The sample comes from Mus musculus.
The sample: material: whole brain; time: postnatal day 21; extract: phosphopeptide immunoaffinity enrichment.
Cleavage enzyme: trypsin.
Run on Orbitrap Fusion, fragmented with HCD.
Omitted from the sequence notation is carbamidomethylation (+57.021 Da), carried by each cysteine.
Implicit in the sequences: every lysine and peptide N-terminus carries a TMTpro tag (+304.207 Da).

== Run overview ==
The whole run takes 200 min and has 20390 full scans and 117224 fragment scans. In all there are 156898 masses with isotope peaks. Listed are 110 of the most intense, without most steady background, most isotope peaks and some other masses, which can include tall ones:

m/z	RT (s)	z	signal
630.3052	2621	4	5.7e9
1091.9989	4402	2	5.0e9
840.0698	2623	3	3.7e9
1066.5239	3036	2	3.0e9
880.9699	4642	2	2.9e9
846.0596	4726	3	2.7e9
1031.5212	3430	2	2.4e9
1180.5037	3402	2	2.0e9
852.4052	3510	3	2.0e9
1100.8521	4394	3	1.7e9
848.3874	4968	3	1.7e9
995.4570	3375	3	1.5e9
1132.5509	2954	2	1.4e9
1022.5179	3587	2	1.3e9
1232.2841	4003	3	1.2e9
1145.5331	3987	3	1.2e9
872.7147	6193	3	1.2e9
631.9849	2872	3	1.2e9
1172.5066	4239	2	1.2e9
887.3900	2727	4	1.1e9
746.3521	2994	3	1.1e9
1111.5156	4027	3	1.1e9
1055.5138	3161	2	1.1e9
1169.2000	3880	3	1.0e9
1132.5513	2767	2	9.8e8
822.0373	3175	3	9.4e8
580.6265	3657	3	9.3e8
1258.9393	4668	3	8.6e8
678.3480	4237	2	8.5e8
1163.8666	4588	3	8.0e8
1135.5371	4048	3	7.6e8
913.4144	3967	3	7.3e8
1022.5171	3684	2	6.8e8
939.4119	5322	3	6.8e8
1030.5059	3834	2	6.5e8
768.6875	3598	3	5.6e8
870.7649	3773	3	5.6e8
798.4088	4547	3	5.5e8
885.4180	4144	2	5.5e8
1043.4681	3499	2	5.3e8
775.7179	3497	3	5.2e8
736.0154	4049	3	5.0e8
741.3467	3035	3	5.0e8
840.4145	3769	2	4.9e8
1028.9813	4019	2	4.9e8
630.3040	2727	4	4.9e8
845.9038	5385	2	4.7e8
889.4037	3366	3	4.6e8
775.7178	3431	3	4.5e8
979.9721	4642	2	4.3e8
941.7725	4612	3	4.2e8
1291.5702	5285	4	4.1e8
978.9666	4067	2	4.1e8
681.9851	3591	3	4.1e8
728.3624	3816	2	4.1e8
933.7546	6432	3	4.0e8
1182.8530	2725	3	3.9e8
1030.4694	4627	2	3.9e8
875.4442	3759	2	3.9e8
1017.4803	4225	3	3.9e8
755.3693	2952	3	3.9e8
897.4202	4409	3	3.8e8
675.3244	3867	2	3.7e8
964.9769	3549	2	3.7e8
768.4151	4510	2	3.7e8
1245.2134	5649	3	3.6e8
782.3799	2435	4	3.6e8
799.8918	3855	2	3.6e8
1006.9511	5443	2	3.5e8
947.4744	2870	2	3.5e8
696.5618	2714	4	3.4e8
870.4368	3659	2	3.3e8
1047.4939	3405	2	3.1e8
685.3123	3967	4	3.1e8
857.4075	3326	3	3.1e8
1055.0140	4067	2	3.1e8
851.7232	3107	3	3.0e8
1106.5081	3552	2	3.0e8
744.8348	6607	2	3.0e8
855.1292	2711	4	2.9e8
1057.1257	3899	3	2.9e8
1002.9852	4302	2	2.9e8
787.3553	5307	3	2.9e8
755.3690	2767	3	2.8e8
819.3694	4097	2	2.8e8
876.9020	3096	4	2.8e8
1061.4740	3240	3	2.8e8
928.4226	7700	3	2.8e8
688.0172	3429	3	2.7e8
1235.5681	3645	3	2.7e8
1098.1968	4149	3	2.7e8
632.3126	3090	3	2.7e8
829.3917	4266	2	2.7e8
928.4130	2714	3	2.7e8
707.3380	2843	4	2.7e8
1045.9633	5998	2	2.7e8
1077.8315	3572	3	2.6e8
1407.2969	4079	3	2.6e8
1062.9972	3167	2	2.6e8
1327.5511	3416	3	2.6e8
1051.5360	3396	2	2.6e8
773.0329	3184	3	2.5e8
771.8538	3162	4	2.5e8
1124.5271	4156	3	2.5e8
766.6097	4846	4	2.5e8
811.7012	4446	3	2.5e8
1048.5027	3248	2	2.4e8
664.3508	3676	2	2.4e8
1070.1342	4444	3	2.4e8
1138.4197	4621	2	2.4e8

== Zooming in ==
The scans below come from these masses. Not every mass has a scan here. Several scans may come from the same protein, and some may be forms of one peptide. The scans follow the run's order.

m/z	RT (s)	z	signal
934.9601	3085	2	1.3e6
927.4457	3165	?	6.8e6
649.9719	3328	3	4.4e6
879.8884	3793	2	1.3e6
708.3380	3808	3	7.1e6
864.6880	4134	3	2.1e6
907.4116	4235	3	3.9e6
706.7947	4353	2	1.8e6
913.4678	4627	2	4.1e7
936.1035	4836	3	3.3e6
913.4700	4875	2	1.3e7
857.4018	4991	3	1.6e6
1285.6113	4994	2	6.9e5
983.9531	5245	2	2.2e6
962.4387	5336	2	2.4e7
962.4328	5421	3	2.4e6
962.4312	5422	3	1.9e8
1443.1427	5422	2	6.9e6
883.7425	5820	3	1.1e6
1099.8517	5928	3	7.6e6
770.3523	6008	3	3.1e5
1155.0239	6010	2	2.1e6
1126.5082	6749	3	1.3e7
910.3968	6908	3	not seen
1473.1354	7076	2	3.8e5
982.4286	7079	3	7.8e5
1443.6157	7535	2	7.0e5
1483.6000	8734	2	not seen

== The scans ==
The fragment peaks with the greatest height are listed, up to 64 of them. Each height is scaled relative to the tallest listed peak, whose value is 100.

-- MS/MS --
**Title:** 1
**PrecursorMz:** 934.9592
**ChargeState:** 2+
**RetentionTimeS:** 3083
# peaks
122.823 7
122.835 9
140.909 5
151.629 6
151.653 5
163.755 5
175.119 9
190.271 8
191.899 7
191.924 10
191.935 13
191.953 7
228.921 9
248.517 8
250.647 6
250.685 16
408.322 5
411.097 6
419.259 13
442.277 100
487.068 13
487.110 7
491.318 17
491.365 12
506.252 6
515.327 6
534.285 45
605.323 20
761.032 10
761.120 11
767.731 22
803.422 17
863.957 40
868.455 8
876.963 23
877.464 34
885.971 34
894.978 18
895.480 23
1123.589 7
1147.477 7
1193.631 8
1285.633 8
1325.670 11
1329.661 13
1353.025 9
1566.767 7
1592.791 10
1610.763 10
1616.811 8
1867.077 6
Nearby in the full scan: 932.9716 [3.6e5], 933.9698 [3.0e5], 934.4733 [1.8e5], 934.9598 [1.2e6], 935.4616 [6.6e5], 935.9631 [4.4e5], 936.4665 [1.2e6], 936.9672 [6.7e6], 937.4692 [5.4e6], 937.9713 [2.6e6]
Identified fragments: y1 at 175.119, b1 at 419.259, y4 at 442.277, b2 at 534.285, b3 at 605.323, b5 at 803.422, precursor-H3PO4 2+ at 885.971, b11-H3PO4 at 1329.661
Candidate: NDAPTPGTSTT(+79.97)PGLR, probability 0.65; or NDAPTPGTS(+79.97)TTPGLR, probability 0.15; or NDAPTPGT(+79.97)STTPGLR, probability 0.05; or NDAPTPGTST(+79.97)TPGLR, probability 0.05
The fragments leave the site open.

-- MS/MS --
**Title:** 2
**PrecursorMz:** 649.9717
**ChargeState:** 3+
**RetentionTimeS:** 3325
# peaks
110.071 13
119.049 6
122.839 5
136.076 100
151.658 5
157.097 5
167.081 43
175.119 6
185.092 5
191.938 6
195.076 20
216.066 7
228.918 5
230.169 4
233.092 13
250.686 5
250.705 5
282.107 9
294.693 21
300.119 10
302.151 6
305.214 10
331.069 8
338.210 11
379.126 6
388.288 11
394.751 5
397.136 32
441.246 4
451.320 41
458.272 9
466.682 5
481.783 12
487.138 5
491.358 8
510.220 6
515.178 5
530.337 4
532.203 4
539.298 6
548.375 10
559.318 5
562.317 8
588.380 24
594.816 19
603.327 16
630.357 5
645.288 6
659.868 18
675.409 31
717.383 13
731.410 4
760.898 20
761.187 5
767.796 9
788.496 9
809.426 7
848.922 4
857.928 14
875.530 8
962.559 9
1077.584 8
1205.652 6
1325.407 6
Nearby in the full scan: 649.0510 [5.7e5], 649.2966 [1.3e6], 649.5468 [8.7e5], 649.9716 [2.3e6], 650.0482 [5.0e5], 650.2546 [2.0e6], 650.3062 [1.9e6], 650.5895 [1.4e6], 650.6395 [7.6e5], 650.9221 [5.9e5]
Identified fragments: y1 at 175.119, whole tag at 305.214, b3 at 562.317, b4 at 675.409, b8 at 1077.584
Candidate: AGEISDLSANS(+79.97)GETGR, probability 0.60; or AGEISDLSANSGET(+79.97)GR, probability 0.25
The fragments leave the site open.

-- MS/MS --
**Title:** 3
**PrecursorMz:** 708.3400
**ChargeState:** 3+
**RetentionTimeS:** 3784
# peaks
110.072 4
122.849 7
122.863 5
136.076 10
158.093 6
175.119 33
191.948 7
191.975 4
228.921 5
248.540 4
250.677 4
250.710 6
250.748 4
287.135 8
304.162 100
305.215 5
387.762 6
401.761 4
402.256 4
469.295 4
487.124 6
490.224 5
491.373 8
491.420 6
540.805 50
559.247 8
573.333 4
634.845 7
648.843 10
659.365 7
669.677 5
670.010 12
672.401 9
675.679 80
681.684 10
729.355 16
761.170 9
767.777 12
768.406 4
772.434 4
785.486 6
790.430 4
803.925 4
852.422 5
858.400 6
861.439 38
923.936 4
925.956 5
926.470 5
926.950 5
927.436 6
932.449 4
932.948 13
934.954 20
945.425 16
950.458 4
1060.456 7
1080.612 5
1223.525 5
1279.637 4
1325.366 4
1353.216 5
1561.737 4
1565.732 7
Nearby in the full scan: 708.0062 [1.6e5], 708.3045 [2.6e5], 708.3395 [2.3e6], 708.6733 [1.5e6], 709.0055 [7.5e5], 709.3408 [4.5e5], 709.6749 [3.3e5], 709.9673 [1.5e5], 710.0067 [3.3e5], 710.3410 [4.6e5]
Identified fragments: immonium Y at 136.076, y1-NH3 at 158.093, y1 at 175.119, y2-NH3 at 287.135, y2 at 304.162, whole tag at 305.215, b4 2+ at 401.761, y4 at 490.224, b6 2+ at 540.805, y5-H3PO4 at 559.247, b2-NH3 at 573.333, b8 2+ at 648.843, b3-NH3 at 672.401, precursor-H3PO4 3+ at 675.679, y7-H3PO4 at 729.355, b11-H3PO4 2+ at 768.406, b4-NH3 at 785.486, b12-H3PO4 2+ at 803.925, y8-H3PO4 at 858.400, b13-H3PO4 2+ at 861.439, b14-H3PO4 2+ at 925.956, y9-H3PO4 at 945.425, y10-H3PO4 at 1060.456, b6 at 1080.612, y11-H3PO4 at 1223.525, b8-NH3 at 1279.637
Candidate: REVLYDSEGLS(+79.97)ADER, probability 0.99

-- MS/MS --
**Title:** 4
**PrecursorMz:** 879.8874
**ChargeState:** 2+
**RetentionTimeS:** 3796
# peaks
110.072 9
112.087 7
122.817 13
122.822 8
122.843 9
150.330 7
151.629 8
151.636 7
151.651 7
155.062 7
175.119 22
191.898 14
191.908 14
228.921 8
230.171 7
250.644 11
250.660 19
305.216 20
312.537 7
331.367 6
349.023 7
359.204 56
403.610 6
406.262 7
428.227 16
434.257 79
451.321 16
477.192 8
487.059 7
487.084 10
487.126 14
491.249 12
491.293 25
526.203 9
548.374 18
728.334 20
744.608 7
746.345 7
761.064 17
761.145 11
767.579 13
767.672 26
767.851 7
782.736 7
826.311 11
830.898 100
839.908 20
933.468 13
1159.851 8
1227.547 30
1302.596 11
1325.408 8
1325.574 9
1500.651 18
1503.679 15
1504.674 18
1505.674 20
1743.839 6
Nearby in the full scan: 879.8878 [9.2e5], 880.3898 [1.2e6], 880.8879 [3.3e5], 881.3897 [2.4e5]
Identified fragments: immonium R-NH3 at 112.087, y1 at 175.119, whole tag at 305.216, y3 at 359.204, a1 at 406.262, y4-H3PO4 at 428.227, b1 at 434.257, y4 at 526.203, y7-H3PO4 at 728.334, y7 at 826.311, precursor-H3PO4 2+ at 830.898, b5 at 933.468, y11-H3PO4 at 1227.547, b9-H3PO4 at 1302.596
Candidate: EPWTDANDS(+79.97)PSR, probability 0.85

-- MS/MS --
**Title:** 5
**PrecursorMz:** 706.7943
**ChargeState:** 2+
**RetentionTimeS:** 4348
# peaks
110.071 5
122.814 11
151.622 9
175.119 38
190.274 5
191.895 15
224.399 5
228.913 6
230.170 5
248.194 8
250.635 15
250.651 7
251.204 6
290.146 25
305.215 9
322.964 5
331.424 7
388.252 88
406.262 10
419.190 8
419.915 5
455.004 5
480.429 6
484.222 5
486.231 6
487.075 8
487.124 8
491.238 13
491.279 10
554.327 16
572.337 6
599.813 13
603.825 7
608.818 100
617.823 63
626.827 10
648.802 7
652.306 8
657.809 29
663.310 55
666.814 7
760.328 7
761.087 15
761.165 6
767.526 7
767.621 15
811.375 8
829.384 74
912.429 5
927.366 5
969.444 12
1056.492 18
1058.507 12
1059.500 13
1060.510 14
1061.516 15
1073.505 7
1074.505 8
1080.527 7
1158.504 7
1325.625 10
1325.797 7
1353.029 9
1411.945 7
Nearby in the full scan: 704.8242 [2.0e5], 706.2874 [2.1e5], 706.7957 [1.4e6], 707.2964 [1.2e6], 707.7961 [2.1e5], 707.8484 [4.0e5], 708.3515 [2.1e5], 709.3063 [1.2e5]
Identified fragments: y1 at 175.119, y2 at 290.146, whole tag at 305.215, y3 at 419.190, b1 at 486.231, b3-H3PO4 at 652.306, precursor-H3PO4 2+ at 657.809, y5 at 663.310, y7-H3PO4 at 829.384, y7 at 927.366
Candidate: T(+79.97)PS(+79.97)PFEDR, probability 0.75

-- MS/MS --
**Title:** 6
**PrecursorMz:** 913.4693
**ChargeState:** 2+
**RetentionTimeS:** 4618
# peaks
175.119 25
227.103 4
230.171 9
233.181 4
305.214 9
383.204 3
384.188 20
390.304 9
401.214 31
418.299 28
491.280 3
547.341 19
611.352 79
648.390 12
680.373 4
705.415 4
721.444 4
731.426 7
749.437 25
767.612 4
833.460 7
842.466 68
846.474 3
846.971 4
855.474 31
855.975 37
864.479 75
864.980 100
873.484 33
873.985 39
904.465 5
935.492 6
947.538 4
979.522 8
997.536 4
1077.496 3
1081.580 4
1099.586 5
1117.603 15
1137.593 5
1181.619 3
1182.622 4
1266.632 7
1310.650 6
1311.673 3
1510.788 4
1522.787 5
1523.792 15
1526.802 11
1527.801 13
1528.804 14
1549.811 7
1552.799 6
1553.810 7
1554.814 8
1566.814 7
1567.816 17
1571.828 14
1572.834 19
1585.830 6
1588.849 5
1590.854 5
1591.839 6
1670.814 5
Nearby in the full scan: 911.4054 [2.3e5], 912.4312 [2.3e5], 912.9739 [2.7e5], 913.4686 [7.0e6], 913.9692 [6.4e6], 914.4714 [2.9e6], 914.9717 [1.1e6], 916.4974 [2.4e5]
Identified fragments: y1 at 175.119, internal-PE at 227.103, whole tag at 305.214, y3-H2O at 383.204, y3-NH3 at 384.188, a1 at 390.304, y3 at 401.214, b1 at 418.299, b2 at 547.341, y5 at 611.352, b3 at 648.390, y6-H3PO4 at 680.373, a4 at 721.444, b4-H2O at 731.426, b4 at 749.437, precursor-H3PO4 2+ at 864.479, precursor-H3PO4 2+ 13C at 864.980, precursor-H2O 2+ at 904.465, b6 at 947.538, y9-H3PO4 at 979.522, y9 at 1077.496, b8-H3PO4 at 1117.603, y11-H3PO4 at 1181.619, y11-H3PO4 13C at 1182.622, y12-H3PO4 at 1310.650, b11 at 1522.787
Candidate: LETTPTTS(+79.97)PLPER, probability 0.98

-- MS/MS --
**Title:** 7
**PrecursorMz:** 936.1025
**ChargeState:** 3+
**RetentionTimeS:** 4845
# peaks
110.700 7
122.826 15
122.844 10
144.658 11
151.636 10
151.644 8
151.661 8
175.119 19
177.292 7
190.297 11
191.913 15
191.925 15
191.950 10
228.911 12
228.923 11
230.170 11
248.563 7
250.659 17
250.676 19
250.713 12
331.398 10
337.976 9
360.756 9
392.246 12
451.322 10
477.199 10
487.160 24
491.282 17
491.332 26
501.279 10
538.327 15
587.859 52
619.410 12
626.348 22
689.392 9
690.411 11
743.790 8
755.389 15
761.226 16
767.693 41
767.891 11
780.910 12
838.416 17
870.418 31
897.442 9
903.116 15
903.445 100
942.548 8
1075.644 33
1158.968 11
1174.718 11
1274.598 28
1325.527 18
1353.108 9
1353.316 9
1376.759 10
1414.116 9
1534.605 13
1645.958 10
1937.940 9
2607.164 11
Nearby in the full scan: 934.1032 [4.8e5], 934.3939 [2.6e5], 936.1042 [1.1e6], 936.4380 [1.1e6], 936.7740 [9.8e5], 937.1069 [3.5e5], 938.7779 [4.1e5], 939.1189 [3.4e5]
Identified fragments: y1 at 175.119, y3 2+ at 360.756, b1 at 392.246, y6 2+ at 538.327, y7 2+ at 587.859, b3 at 626.348, b4 at 755.389, y11-H2O 2+ at 780.910, y12-H2O 2+ at 838.416, b5 at 870.418, precursor-H3PO4 3+ at 903.445, y6 at 1075.644, y7 at 1174.718, y9 at 1376.759
Candidate: SAYQ(+0.98)DY(+79.97)DSDSDVPEELKR, probability 0.75

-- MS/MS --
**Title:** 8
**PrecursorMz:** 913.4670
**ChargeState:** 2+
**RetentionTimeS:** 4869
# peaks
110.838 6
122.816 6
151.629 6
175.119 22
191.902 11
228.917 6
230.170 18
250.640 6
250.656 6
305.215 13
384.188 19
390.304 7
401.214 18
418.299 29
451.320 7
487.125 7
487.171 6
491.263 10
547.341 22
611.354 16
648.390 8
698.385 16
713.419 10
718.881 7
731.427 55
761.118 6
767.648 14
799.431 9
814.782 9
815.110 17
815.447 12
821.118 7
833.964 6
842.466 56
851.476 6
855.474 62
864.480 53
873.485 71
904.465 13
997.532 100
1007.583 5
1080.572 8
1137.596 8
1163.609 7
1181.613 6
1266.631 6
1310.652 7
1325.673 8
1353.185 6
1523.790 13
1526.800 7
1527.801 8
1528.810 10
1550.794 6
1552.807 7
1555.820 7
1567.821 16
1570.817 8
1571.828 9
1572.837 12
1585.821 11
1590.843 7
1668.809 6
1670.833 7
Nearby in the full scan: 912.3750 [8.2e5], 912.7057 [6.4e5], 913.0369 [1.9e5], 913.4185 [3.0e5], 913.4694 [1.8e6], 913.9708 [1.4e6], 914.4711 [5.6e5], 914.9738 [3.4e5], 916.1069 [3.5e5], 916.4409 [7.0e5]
The same precursor as scan 6, but 4 min later. A modification may sit on another residue here, which would move the fragments between the two sites. Shared peaks include scan 6's b1, b2, b3, y1, y3 and y5.
Identified fragments: y1 at 175.119, whole tag at 305.215, y3-NH3 at 384.188, a1 at 390.304, y3 at 401.214, b1 at 418.299, b2 at 547.341, y5 at 611.354, b3 at 648.390, y6 at 698.385, b4-H3PO4 at 731.427, y7 at 799.431, precursor-H3PO4 2+ at 864.480, precursor-H2O 2+ at 904.465, y9 at 997.532, y10-H3PO4 at 1080.572, y11-H3PO4 at 1181.613, y12-H3PO4 at 1310.652
Candidate: LETT(+79.97)PTTSPLPER, probability 0.99

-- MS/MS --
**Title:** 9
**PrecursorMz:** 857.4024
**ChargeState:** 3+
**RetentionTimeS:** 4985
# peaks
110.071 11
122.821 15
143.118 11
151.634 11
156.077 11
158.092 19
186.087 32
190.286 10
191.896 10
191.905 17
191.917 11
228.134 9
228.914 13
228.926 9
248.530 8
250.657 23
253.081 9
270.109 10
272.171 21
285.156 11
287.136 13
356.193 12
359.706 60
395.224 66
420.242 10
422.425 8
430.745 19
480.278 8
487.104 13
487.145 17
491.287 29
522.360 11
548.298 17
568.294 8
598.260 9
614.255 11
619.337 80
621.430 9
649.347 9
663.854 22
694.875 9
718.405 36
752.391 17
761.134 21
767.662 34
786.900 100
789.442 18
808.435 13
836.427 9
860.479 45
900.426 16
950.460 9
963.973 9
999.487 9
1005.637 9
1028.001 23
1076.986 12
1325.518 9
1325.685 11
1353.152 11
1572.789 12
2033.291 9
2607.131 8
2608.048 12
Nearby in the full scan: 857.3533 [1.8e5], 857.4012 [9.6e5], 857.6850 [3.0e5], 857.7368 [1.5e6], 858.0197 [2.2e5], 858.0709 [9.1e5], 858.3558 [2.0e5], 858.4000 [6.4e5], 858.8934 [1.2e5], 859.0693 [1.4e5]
Identified fragments: internal-GLN at 285.156, y3-H2O at 287.136, internal-AGLN at 356.193, b1 at 420.242, b3 at 548.298, b4 at 619.337, b12 2+ at 694.875, b5 at 718.405, b13 2+ at 752.391, b14-H3PO4 2+ at 786.900, b6 at 789.442, b7 at 860.479, y9 at 900.426, b17-H3PO4 2+ at 963.973, b18-H3PO4 2+ at 999.487, b19-H3PO4 2+ at 1028.001, b19 2+ at 1076.986, b14-H3PO4 at 1572.789
Candidate: DGAAVAAVSADRDS(+79.97)PPCAGLNAT, probability 0.98

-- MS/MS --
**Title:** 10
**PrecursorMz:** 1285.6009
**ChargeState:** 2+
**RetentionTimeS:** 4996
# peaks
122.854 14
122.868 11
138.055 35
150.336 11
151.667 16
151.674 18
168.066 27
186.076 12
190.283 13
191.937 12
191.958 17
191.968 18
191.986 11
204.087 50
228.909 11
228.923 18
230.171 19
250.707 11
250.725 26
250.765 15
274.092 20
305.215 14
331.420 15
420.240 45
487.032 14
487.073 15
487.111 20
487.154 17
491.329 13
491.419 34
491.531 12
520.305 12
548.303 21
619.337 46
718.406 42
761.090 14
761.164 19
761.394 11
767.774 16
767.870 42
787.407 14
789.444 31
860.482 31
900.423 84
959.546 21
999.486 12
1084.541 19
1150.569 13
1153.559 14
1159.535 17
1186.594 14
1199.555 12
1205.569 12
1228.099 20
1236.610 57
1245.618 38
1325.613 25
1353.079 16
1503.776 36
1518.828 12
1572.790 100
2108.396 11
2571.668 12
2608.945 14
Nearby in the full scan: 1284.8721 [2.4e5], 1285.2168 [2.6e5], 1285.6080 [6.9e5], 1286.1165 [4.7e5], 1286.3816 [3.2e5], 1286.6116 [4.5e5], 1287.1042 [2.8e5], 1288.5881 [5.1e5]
The same neutral mass as scan 9, at another charge and at about the same time. The peaks in common include that scan's b1, b3, b4, b5, b6, b7 and y9.
Identified fragments: whole tag at 305.215, b1 at 420.240, a3 at 520.305, b3 at 548.303, b4 at 619.337, b5 at 718.406, b6 at 789.444, b7 at 860.482, y9 at 900.423, b8 at 959.546, b18-H3PO4 2+ at 999.486, b20-H3PO4 2+ at 1084.541, precursor-H3PO4 2+ at 1236.610, b13 at 1503.776, b14-H3PO4 at 1572.790
Candidate: DGAAVAAVSADRDS(+79.97)PPCAGLNAT, probability 0.98

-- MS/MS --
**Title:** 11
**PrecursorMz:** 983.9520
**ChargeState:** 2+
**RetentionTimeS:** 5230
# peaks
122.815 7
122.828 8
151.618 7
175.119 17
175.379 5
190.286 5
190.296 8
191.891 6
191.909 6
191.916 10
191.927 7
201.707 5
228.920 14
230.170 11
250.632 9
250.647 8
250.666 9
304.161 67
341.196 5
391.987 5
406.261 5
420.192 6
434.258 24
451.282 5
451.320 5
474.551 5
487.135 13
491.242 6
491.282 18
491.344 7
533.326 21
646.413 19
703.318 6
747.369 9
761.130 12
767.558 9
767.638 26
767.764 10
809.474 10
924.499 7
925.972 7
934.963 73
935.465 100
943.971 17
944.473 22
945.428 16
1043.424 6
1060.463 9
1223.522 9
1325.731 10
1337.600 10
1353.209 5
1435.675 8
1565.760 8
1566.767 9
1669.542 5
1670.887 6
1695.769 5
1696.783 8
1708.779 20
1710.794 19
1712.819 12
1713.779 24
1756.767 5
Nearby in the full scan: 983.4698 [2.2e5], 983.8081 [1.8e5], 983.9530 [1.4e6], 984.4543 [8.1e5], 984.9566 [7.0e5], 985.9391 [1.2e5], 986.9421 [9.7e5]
Relative to scan 3, this peptide measures about 156.11 Da lighter. Recurring here: scan 3's y1 and y2. Shifted by that mass: that scan's b6 to 924.499 (b5 here).
Identified fragments: y1 at 175.119, y2 at 304.161, a1 at 406.261, b1 at 434.258, b2 at 533.326, b3 at 646.413, y7 at 747.369, b4 at 809.474, b5 at 924.499, precursor-H3PO4 2+ at 934.963, precursor-H3PO4 2+ 13C at 935.465, y9-H3PO4 at 945.428, y10-H3PO4 at 1060.463, y11-H3PO4 at 1223.522, y13-H3PO4 at 1435.675, b12-H3PO4 at 1565.760, b12-H3PO4 13C at 1566.767
Candidate: EVLYDS(+79.97)EGLSADER, probability 0.95

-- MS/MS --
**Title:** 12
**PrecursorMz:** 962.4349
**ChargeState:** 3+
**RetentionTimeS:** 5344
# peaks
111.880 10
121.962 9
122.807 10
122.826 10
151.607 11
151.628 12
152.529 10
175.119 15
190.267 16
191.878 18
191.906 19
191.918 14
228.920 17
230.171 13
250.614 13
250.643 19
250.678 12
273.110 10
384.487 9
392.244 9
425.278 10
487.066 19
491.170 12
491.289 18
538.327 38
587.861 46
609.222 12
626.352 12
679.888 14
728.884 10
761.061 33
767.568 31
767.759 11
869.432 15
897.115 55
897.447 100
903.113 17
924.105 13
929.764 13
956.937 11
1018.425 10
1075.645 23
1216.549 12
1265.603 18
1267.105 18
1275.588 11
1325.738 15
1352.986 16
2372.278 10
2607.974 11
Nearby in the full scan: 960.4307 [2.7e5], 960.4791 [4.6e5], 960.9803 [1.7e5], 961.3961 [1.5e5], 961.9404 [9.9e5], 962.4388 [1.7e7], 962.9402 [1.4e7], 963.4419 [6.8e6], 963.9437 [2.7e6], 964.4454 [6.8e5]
Identified fragments: y1 at 175.119, b1 at 392.244, y4 2+ at 425.278, y6 2+ at 538.327, y7 2+ at 587.861, b3 at 626.352, y9-H3PO4 2+ at 679.888, b5 at 869.432, y6 at 1075.645, b8-H3PO4 at 1216.549
Candidate: SAYQDYDS(+79.97)DS(+79.97)DVPEELKR, probability 0.90; or SAYQDY(+79.97)DSDS(+79.97)DVPEELKR, probability 0.05
The fragments leave the site open.

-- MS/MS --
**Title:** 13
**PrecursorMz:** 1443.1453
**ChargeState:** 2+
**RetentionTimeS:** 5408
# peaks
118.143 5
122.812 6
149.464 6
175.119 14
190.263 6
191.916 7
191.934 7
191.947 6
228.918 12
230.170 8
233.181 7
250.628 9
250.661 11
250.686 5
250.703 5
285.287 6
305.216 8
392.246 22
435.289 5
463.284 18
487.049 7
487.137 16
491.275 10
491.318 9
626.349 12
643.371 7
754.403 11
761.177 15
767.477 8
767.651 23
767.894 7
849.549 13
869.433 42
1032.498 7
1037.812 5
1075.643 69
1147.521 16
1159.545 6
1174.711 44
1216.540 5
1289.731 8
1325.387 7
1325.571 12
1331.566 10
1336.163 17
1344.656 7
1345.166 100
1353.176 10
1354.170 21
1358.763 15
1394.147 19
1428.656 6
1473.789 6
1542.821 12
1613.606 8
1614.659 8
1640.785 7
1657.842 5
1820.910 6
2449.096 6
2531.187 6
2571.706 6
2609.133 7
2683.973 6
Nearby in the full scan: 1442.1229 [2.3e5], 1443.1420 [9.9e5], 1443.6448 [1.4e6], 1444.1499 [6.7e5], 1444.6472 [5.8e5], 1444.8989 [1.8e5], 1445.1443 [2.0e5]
Same neutral mass as scan 12, in a different charge state. Shared peaks include scan 12's b1, b3, b5, y1 and y6.
Identified fragments: y1 at 175.119, whole tag at 305.216, b1 at 392.246, a2 at 435.289, b2 at 463.284, b3 at 626.349, b4 at 754.403, y4 at 849.549, b5 at 869.433, b6 at 1032.498, y6 at 1075.643, b7 at 1147.521, y7 at 1174.711, b8-H3PO4 at 1216.540, y8 at 1289.731, b9-H3PO4 at 1331.566, y9-H3PO4 at 1358.763, precursor-H3PO4 2+ at 1394.147, y10-H3PO4 at 1473.789, b11-H3PO4 at 1613.606, y11-H3PO4 at 1640.785
Candidate: SAYQDYDS(+79.97)DS(+79.97)DVPEELKR, probability 0.99

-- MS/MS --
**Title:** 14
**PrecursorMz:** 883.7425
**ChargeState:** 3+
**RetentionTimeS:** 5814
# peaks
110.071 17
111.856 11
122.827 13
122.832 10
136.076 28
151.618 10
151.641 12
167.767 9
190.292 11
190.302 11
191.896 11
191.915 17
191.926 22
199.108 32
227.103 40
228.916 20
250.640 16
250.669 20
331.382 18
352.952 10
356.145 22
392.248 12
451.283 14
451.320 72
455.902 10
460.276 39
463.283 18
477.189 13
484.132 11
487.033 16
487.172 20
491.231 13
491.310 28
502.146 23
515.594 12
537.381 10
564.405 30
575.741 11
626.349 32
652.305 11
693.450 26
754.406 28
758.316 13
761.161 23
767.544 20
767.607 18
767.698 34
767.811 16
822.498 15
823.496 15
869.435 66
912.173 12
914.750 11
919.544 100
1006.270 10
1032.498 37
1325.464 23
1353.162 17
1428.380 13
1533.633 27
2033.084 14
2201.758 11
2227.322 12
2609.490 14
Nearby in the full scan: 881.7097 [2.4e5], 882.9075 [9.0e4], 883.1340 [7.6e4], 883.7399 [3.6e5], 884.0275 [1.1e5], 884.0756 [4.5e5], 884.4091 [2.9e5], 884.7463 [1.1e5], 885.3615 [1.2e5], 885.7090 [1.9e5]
Relative to scan 13, this peptide measures about 236.07 Da lighter. Recurring here: scan 13's b1, b2, b3, b4, b5 and b6.
Identified fragments: immonium Y at 136.076, internal-PEE at 356.145, b1 at 392.248, y1 at 451.320, y5 2+ at 460.276, b2 at 463.283, y2 at 564.405, b3 at 626.349, y3 at 693.450, b4 at 754.406, y4 at 822.498, y4 13C at 823.496, b5 at 869.435, y5 at 919.544, b6 at 1032.498, b11-H3PO4 at 1533.633
Candidate: SAYQDYDS(+79.97)DSDVPEELK, probability 0.60; or SAYQDYDSDS(+79.97)DVPEELK, probability 0.40
The fragments leave the site open.

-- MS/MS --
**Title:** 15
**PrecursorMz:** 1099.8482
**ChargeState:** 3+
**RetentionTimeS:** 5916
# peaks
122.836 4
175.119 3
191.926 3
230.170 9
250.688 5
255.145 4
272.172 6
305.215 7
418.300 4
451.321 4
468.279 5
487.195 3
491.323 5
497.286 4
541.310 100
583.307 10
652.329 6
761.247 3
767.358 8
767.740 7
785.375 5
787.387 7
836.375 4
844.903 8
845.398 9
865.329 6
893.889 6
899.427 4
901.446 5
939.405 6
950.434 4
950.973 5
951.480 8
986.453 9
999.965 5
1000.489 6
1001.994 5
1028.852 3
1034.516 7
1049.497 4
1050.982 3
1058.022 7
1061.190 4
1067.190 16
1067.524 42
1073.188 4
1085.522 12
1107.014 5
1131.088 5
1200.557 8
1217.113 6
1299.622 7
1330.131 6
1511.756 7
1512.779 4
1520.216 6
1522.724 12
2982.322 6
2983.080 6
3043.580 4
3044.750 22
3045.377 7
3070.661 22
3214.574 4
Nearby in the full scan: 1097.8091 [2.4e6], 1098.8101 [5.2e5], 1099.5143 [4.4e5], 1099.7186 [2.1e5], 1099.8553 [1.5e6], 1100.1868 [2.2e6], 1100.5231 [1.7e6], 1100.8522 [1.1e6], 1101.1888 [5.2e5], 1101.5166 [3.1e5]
Identified fragments: y1 at 175.119, y2-NH3 at 255.145, y2 at 272.172, whole tag at 305.215, b1 at 468.279, y5 at 541.310, b2 at 583.307, b3-H3PO4 at 652.329, b4-H3PO4 at 767.358, y7 at 785.375, b9-H3PO4 2+ at 787.387, b9 2+ at 836.375, b10-H3PO4 2+ at 844.903, b10-H3PO4 2+ 13C at 845.398, b4 at 865.329, b10 2+ at 893.889, y8 at 899.427, b11-H3PO4 2+ at 901.446, b6-H3PO4 at 939.405, b11 2+ at 950.434, b12-H3PO4 2+ at 950.973, b12-H3PO4 2+ 13C at 951.480, y9 at 986.453, b12 2+ at 999.965, b13 2+ at 1049.497, b14-H3PO4 2+ at 1058.022, precursor-H3PO4 3+ at 1067.190, y10-H2O at 1067.524, y10 at 1085.522, b14 2+ at 1107.014, y18 2+ at 1131.088, y11 at 1200.557, y20 2+ at 1217.113, y12 at 1299.622, b19-H3PO4 2+ at 1330.131, y14 at 1511.756
Candidate: YDS(+79.97)DGDKSDDLVVDVSNEDPATPR, probability 0.99

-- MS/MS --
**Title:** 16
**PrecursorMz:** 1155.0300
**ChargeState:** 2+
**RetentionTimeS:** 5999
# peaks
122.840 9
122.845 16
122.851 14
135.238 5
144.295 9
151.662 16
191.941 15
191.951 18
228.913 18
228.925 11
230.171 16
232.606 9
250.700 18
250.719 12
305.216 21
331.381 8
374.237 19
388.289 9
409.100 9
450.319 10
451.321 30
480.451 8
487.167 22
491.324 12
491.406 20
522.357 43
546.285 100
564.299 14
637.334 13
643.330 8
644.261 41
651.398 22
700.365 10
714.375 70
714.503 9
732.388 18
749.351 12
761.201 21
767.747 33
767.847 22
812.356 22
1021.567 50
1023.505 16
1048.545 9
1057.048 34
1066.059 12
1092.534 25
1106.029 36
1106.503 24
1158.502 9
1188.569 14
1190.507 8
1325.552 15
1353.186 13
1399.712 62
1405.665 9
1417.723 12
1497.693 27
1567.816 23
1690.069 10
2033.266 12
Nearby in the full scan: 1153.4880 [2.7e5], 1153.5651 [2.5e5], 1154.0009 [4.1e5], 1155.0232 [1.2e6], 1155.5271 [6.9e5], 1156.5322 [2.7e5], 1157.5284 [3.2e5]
Identified fragments: whole tag at 305.216, y1 at 451.321, y2 at 522.357, b3-H3PO4 at 546.285, b4-H3PO4 at 643.330, b3 at 644.261, y3 at 651.398, y10-H3PO4 2+ at 700.365, b5-H3PO4 at 714.375, y10 2+ at 749.351, b5 at 812.356, y6 at 1021.567, b8-H3PO4 at 1023.505, precursor-H3PO4 2+ at 1106.029, y7 at 1188.569, b9-H3PO4 at 1190.507, y10-H3PO4 at 1399.712, y10 at 1497.693, y12-H3PO4 at 1567.816
Candidate: S(+79.97)GDPAPPDS(+79.97)PSWEAK, probability 0.99

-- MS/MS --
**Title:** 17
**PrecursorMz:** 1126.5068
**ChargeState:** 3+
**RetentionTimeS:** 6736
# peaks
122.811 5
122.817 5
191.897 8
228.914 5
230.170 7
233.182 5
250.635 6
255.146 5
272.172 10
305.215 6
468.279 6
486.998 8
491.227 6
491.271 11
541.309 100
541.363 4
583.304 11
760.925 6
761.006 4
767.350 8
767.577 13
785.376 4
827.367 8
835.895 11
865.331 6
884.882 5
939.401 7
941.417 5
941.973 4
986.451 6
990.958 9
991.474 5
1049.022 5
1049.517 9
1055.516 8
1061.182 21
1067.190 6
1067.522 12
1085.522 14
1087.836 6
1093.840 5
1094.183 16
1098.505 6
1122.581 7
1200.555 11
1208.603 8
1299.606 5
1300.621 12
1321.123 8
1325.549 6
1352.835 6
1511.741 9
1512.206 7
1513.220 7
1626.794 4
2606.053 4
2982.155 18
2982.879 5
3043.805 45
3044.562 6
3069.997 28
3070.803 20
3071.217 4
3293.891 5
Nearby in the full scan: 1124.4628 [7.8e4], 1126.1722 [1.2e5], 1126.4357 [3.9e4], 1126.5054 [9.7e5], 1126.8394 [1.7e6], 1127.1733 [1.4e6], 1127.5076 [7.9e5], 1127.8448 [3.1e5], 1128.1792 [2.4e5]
Relative to scan 15, the neutral mass is about 79.98 Da heavier. Shared peaks include that scan's b4, y2, y5, y7, y9, y10, y11 and y12.
Identified fragments: y2-NH3 at 255.146, y2 at 272.172, whole tag at 305.215, b1 at 468.279, y5 at 541.309, b2 at 583.304, b4-H3PO4 at 767.350, y7 at 785.376, b9-H3PO4 2+ at 827.367, b4 at 865.331, b10-H3PO4 2+ at 884.882, b6-H3PO4 at 939.401, b11-H3PO4 2+ at 941.417, y9 at 986.451, b12-H3PO4 2+ at 990.958, y10-H2O at 1067.522, y10 at 1085.522, precursor-H3PO4 3+ at 1093.840, precursor-H3PO4 3+ 13C at 1094.183, y11 at 1200.555, y12 at 1299.606, y15 at 1626.794
Candidate: YDS(+79.97)DGDKS(+79.97)DDLVVDVSNEDPATPR, probability 0.99

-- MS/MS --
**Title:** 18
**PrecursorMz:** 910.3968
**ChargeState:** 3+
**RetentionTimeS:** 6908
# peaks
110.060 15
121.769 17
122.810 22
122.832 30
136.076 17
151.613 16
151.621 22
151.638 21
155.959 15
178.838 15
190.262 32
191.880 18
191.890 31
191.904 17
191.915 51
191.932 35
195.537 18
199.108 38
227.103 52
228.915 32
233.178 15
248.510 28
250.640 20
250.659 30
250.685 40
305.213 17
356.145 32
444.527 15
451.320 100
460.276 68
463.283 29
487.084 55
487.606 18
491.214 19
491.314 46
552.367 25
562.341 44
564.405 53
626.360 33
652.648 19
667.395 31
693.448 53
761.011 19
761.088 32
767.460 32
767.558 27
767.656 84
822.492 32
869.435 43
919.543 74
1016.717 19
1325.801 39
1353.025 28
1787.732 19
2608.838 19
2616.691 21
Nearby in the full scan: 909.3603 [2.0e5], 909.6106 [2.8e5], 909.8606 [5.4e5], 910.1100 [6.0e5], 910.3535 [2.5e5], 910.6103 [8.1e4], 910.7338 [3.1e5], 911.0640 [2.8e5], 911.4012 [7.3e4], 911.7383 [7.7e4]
Identified fragments: immonium Y at 136.076, whole tag at 305.213, internal-PEE at 356.145, y1 at 451.320, y5 2+ at 460.276, b2 at 463.283, y2 at 564.405, y3 at 693.448, y4 at 822.492, b5 at 869.435, y5 at 919.543
Candidate: SAYQDY(+79.97)DS(+79.97)DSDVPEELK, probability 0.35; or SAYQDY(+79.97)DSDS(+79.97)DVPEELK, probability 0.25; or SAYQDYDS(+79.97)DS(+79.97)DVPEELK, probability 0.25
The fragments leave the site open.

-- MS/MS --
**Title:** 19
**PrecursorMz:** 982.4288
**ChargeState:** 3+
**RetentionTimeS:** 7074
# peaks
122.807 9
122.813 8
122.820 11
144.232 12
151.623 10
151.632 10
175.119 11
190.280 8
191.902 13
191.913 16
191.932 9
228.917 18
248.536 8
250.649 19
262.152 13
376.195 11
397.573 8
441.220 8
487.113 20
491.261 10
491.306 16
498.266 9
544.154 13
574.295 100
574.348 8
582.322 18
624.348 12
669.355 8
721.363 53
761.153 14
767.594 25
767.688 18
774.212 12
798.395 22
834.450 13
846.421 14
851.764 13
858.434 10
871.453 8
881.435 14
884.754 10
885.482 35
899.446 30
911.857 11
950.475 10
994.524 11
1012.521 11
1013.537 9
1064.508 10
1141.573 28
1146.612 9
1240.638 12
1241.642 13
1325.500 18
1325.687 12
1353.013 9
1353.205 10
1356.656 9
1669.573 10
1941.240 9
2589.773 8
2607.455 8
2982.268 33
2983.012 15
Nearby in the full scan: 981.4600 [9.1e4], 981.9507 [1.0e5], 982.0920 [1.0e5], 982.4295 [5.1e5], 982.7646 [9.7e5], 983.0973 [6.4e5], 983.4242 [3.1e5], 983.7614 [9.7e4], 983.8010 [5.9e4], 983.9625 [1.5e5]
Identified fragments: y1 at 175.119, y2 at 262.152, y3 at 376.195, y5 at 574.295, b2 at 582.322, b3 at 669.355, y6 at 721.363, b4 at 798.395, y7 at 834.450, a5 at 871.453, b5-H2O at 881.435, b5 at 899.446, b6-H2O at 994.524, b6 at 1012.521, y9 at 1064.508, b7 at 1141.573, b8 at 1240.638, b8 13C at 1241.642
Candidate: NYSETIEVDDS(+79.97)DEDDIFPTNSR, probability 0.99

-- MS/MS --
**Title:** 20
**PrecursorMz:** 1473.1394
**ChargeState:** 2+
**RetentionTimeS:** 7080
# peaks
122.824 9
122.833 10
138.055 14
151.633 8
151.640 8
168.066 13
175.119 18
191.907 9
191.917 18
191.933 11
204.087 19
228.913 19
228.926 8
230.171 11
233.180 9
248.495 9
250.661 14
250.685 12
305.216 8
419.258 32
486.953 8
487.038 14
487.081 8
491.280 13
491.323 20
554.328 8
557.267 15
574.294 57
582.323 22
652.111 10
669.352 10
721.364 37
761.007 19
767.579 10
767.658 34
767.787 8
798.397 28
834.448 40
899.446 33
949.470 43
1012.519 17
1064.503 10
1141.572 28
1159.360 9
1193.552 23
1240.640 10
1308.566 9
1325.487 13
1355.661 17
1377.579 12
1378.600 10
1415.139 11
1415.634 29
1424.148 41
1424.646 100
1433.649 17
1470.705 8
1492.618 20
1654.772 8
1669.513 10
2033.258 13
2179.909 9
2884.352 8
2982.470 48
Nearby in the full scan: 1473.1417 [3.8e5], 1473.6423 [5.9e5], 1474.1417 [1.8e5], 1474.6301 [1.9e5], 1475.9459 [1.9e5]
Same neutral mass as scan 19, in a different charge state and at about the same time. Shared peaks include that scan's b6, b7, b8, y1, y5, y6, y7 and y9.
Identified fragments: y1 at 175.119, whole tag at 305.216, b1 at 419.258, a2 at 554.328, y5-NH3 at 557.267, y5 at 574.294, b2 at 582.323, b3 at 669.352, y6 at 721.364, b4 at 798.397, y7 at 834.448, b5 at 899.446, y8 at 949.470, b6 at 1012.519, y9 at 1064.503, b7 at 1141.572, y10 at 1193.552, b8 at 1240.640, y11 at 1308.566, b9 at 1355.661, y12-H3PO4 at 1377.579, precursor-H3PO4 2+ at 1424.148, precursor-H3PO4 2+ 13C at 1424.646, b10 at 1470.705, y13-H3PO4 at 1492.618
Candidate: NYSETIEVDDS(+79.97)DEDDIFPTNSR, probability 0.99

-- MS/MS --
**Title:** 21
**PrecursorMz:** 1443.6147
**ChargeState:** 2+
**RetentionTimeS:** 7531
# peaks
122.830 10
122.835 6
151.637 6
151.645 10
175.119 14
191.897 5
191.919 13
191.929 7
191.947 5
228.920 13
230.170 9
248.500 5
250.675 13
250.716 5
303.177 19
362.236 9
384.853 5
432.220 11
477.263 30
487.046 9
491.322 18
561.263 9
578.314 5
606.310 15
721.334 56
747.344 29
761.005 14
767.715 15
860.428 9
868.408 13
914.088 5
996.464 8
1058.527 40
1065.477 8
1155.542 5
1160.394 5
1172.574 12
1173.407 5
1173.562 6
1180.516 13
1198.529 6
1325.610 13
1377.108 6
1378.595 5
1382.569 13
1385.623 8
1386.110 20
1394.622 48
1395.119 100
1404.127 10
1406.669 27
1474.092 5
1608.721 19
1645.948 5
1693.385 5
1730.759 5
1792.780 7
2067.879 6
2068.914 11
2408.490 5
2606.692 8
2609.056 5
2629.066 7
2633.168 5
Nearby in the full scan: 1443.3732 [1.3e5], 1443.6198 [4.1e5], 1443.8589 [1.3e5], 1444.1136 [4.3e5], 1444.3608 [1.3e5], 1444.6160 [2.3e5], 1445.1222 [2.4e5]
Identified fragments: y1 at 175.119, y2 at 303.177, b1 at 362.236, y3 at 432.220, b2 at 477.263, y4 at 561.263, a3 at 578.314, b3 at 606.310, b4 at 721.334, y5 at 747.344, y6 at 860.428, b5 at 868.408, b6 at 996.464, y8 at 1058.527, b7-H3PO4 at 1065.477, y9-NH3 at 1155.542, y9 at 1172.574, b8-H3PO4 at 1180.516, b10-H3PO4 at 1382.569, precursor-H3PO4 2+ at 1394.622, precursor-H3PO4 2+ 13C at 1395.119, y11 at 1406.669, y13 at 1608.721, y15-H3PO4 at 1792.780
Candidate: GDEDFQS(+79.97)DSDSFNPTLWEEQR, probability 0.80; or GDEDFQSDS(+79.97)DSFNPTLWEEQR, probability 0.15
The fragments leave the site open.

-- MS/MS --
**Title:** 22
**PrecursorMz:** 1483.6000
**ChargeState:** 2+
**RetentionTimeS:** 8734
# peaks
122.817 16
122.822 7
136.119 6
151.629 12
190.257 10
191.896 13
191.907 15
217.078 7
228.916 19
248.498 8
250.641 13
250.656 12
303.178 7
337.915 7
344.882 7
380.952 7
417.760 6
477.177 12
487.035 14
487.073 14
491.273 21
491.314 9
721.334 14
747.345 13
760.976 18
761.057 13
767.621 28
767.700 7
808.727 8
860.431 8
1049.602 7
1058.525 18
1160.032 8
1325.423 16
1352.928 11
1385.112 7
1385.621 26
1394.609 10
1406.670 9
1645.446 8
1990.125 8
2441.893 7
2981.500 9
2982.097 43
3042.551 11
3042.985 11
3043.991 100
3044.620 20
Identified fragments: y2 at 303.178, b4 at 721.334, y5 at 747.345, y6 at 860.431, y8 at 1058.525, y11 at 1406.670
Candidate: GDEDFQS(+79.97)DS(+79.97)DSFNPTLWEEQR, probability 0.85

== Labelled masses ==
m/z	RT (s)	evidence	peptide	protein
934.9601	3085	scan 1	NDAPTPGTSTT(+79.97)PGLR (site uncertain)	Tle3
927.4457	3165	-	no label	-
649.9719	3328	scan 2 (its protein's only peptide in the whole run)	AGEISDLSANS(+79.97)GETGR (site uncertain)	Fxyd2 (rests on one peptide)
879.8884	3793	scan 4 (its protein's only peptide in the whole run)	EPWTDANDS(+79.97)PSR	Dync2i1 (rests on one peptide)
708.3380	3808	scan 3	REVLYDSEGLS(+79.97)ADER	Scaf1
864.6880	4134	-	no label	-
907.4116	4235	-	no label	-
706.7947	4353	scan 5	T(+79.97)PS(+79.97)PFEDR (uncertain)	Lrrc7, if the peptide is right
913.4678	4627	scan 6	LETTPTTS(+79.97)PLPER	Lrrc7
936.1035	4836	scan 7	SAYQ(+0.98)DY(+79.97)DSDSDVPEELKR (uncertain)	Vps50, if the peptide is right
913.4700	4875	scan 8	LETT(+79.97)PTTSPLPER	Lrrc7
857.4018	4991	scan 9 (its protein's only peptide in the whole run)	DGAAVAAVSADRDS(+79.97)PPCAGLNAT	Gjc2 (rests on one peptide)
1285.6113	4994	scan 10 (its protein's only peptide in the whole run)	DGAAVAAVSADRDS(+79.97)PPCAGLNAT	Gjc2 (rests on one peptide)
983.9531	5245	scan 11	EVLYDS(+79.97)EGLSADER	Scaf1
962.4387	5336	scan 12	SAYQDYDS(+79.97)DS(+79.97)DVPEELKR (site uncertain)	Vps50
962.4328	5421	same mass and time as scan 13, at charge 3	SAYQDYDS(+79.97)DS(+79.97)DVPEELKR	Vps50
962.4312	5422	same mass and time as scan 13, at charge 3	SAYQDYDS(+79.97)DS(+79.97)DVPEELKR	Vps50
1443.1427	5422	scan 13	SAYQDYDS(+79.97)DS(+79.97)DVPEELKR	Vps50
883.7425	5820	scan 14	SAYQDYDS(+79.97)DSDVPEELK (site uncertain)	Vps50
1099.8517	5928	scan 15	YDS(+79.97)DGDKSDDLVVDVSNEDPATPR	Tle3
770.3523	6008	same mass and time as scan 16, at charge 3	S(+79.97)GDPAPPDS(+79.97)PSWEAK	Scaf1
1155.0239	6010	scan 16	S(+79.97)GDPAPPDS(+79.97)PSWEAK	Scaf1
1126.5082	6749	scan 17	YDS(+79.97)DGDKS(+79.97)DDLVVDVSNEDPATPR	Tle3
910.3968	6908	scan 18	SAYQDY(+79.97)DS(+79.97)DSDVPEELK (site uncertain)	Vps50
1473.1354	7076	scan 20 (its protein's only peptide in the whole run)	NYSETIEVDDS(+79.97)DEDDIFPTNSR	Mre11 (rests on one peptide)
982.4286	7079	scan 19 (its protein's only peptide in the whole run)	NYSETIEVDDS(+79.97)DEDDIFPTNSR	Mre11 (rests on one peptide)
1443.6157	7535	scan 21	GDEDFQS(+79.97)DSDSFNPTLWEEQR (site uncertain)	Lrrc7
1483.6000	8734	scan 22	GDEDFQS(+79.97)DS(+79.97)DSFNPTLWEEQR	Lrrc7

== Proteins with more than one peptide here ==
- Scans 1, 15 and 17: 2 peptides of Transducin-like enhancer protein 3 (Tle3, Q08122). These scans cover residues 238-261 and 324-338 of its 772 residues.
- Scans 3, 11 and 16: 3 peptides of Splicing factor, arginine/serine-rich 19 (Scaf1, Q5U4C3). These scans cover residues 510-524 and 685-699 of its 1256 residues.
- Scans 6, 8, 21 and 22: 2 peptides of Leucine-rich repeat-containing protein 7 (Lrrc7, Q80TE7). These scans cover residues 433-453 and 862-874 of its 1490 residues. Scan 5 may belong here too.
- Scans 12, 13, 14 and 18: 2 peptides of Syndetin (Vps50, Q8CI71). These scans cover residues 552-569 of its 964 residues. Scan 7 may belong here too.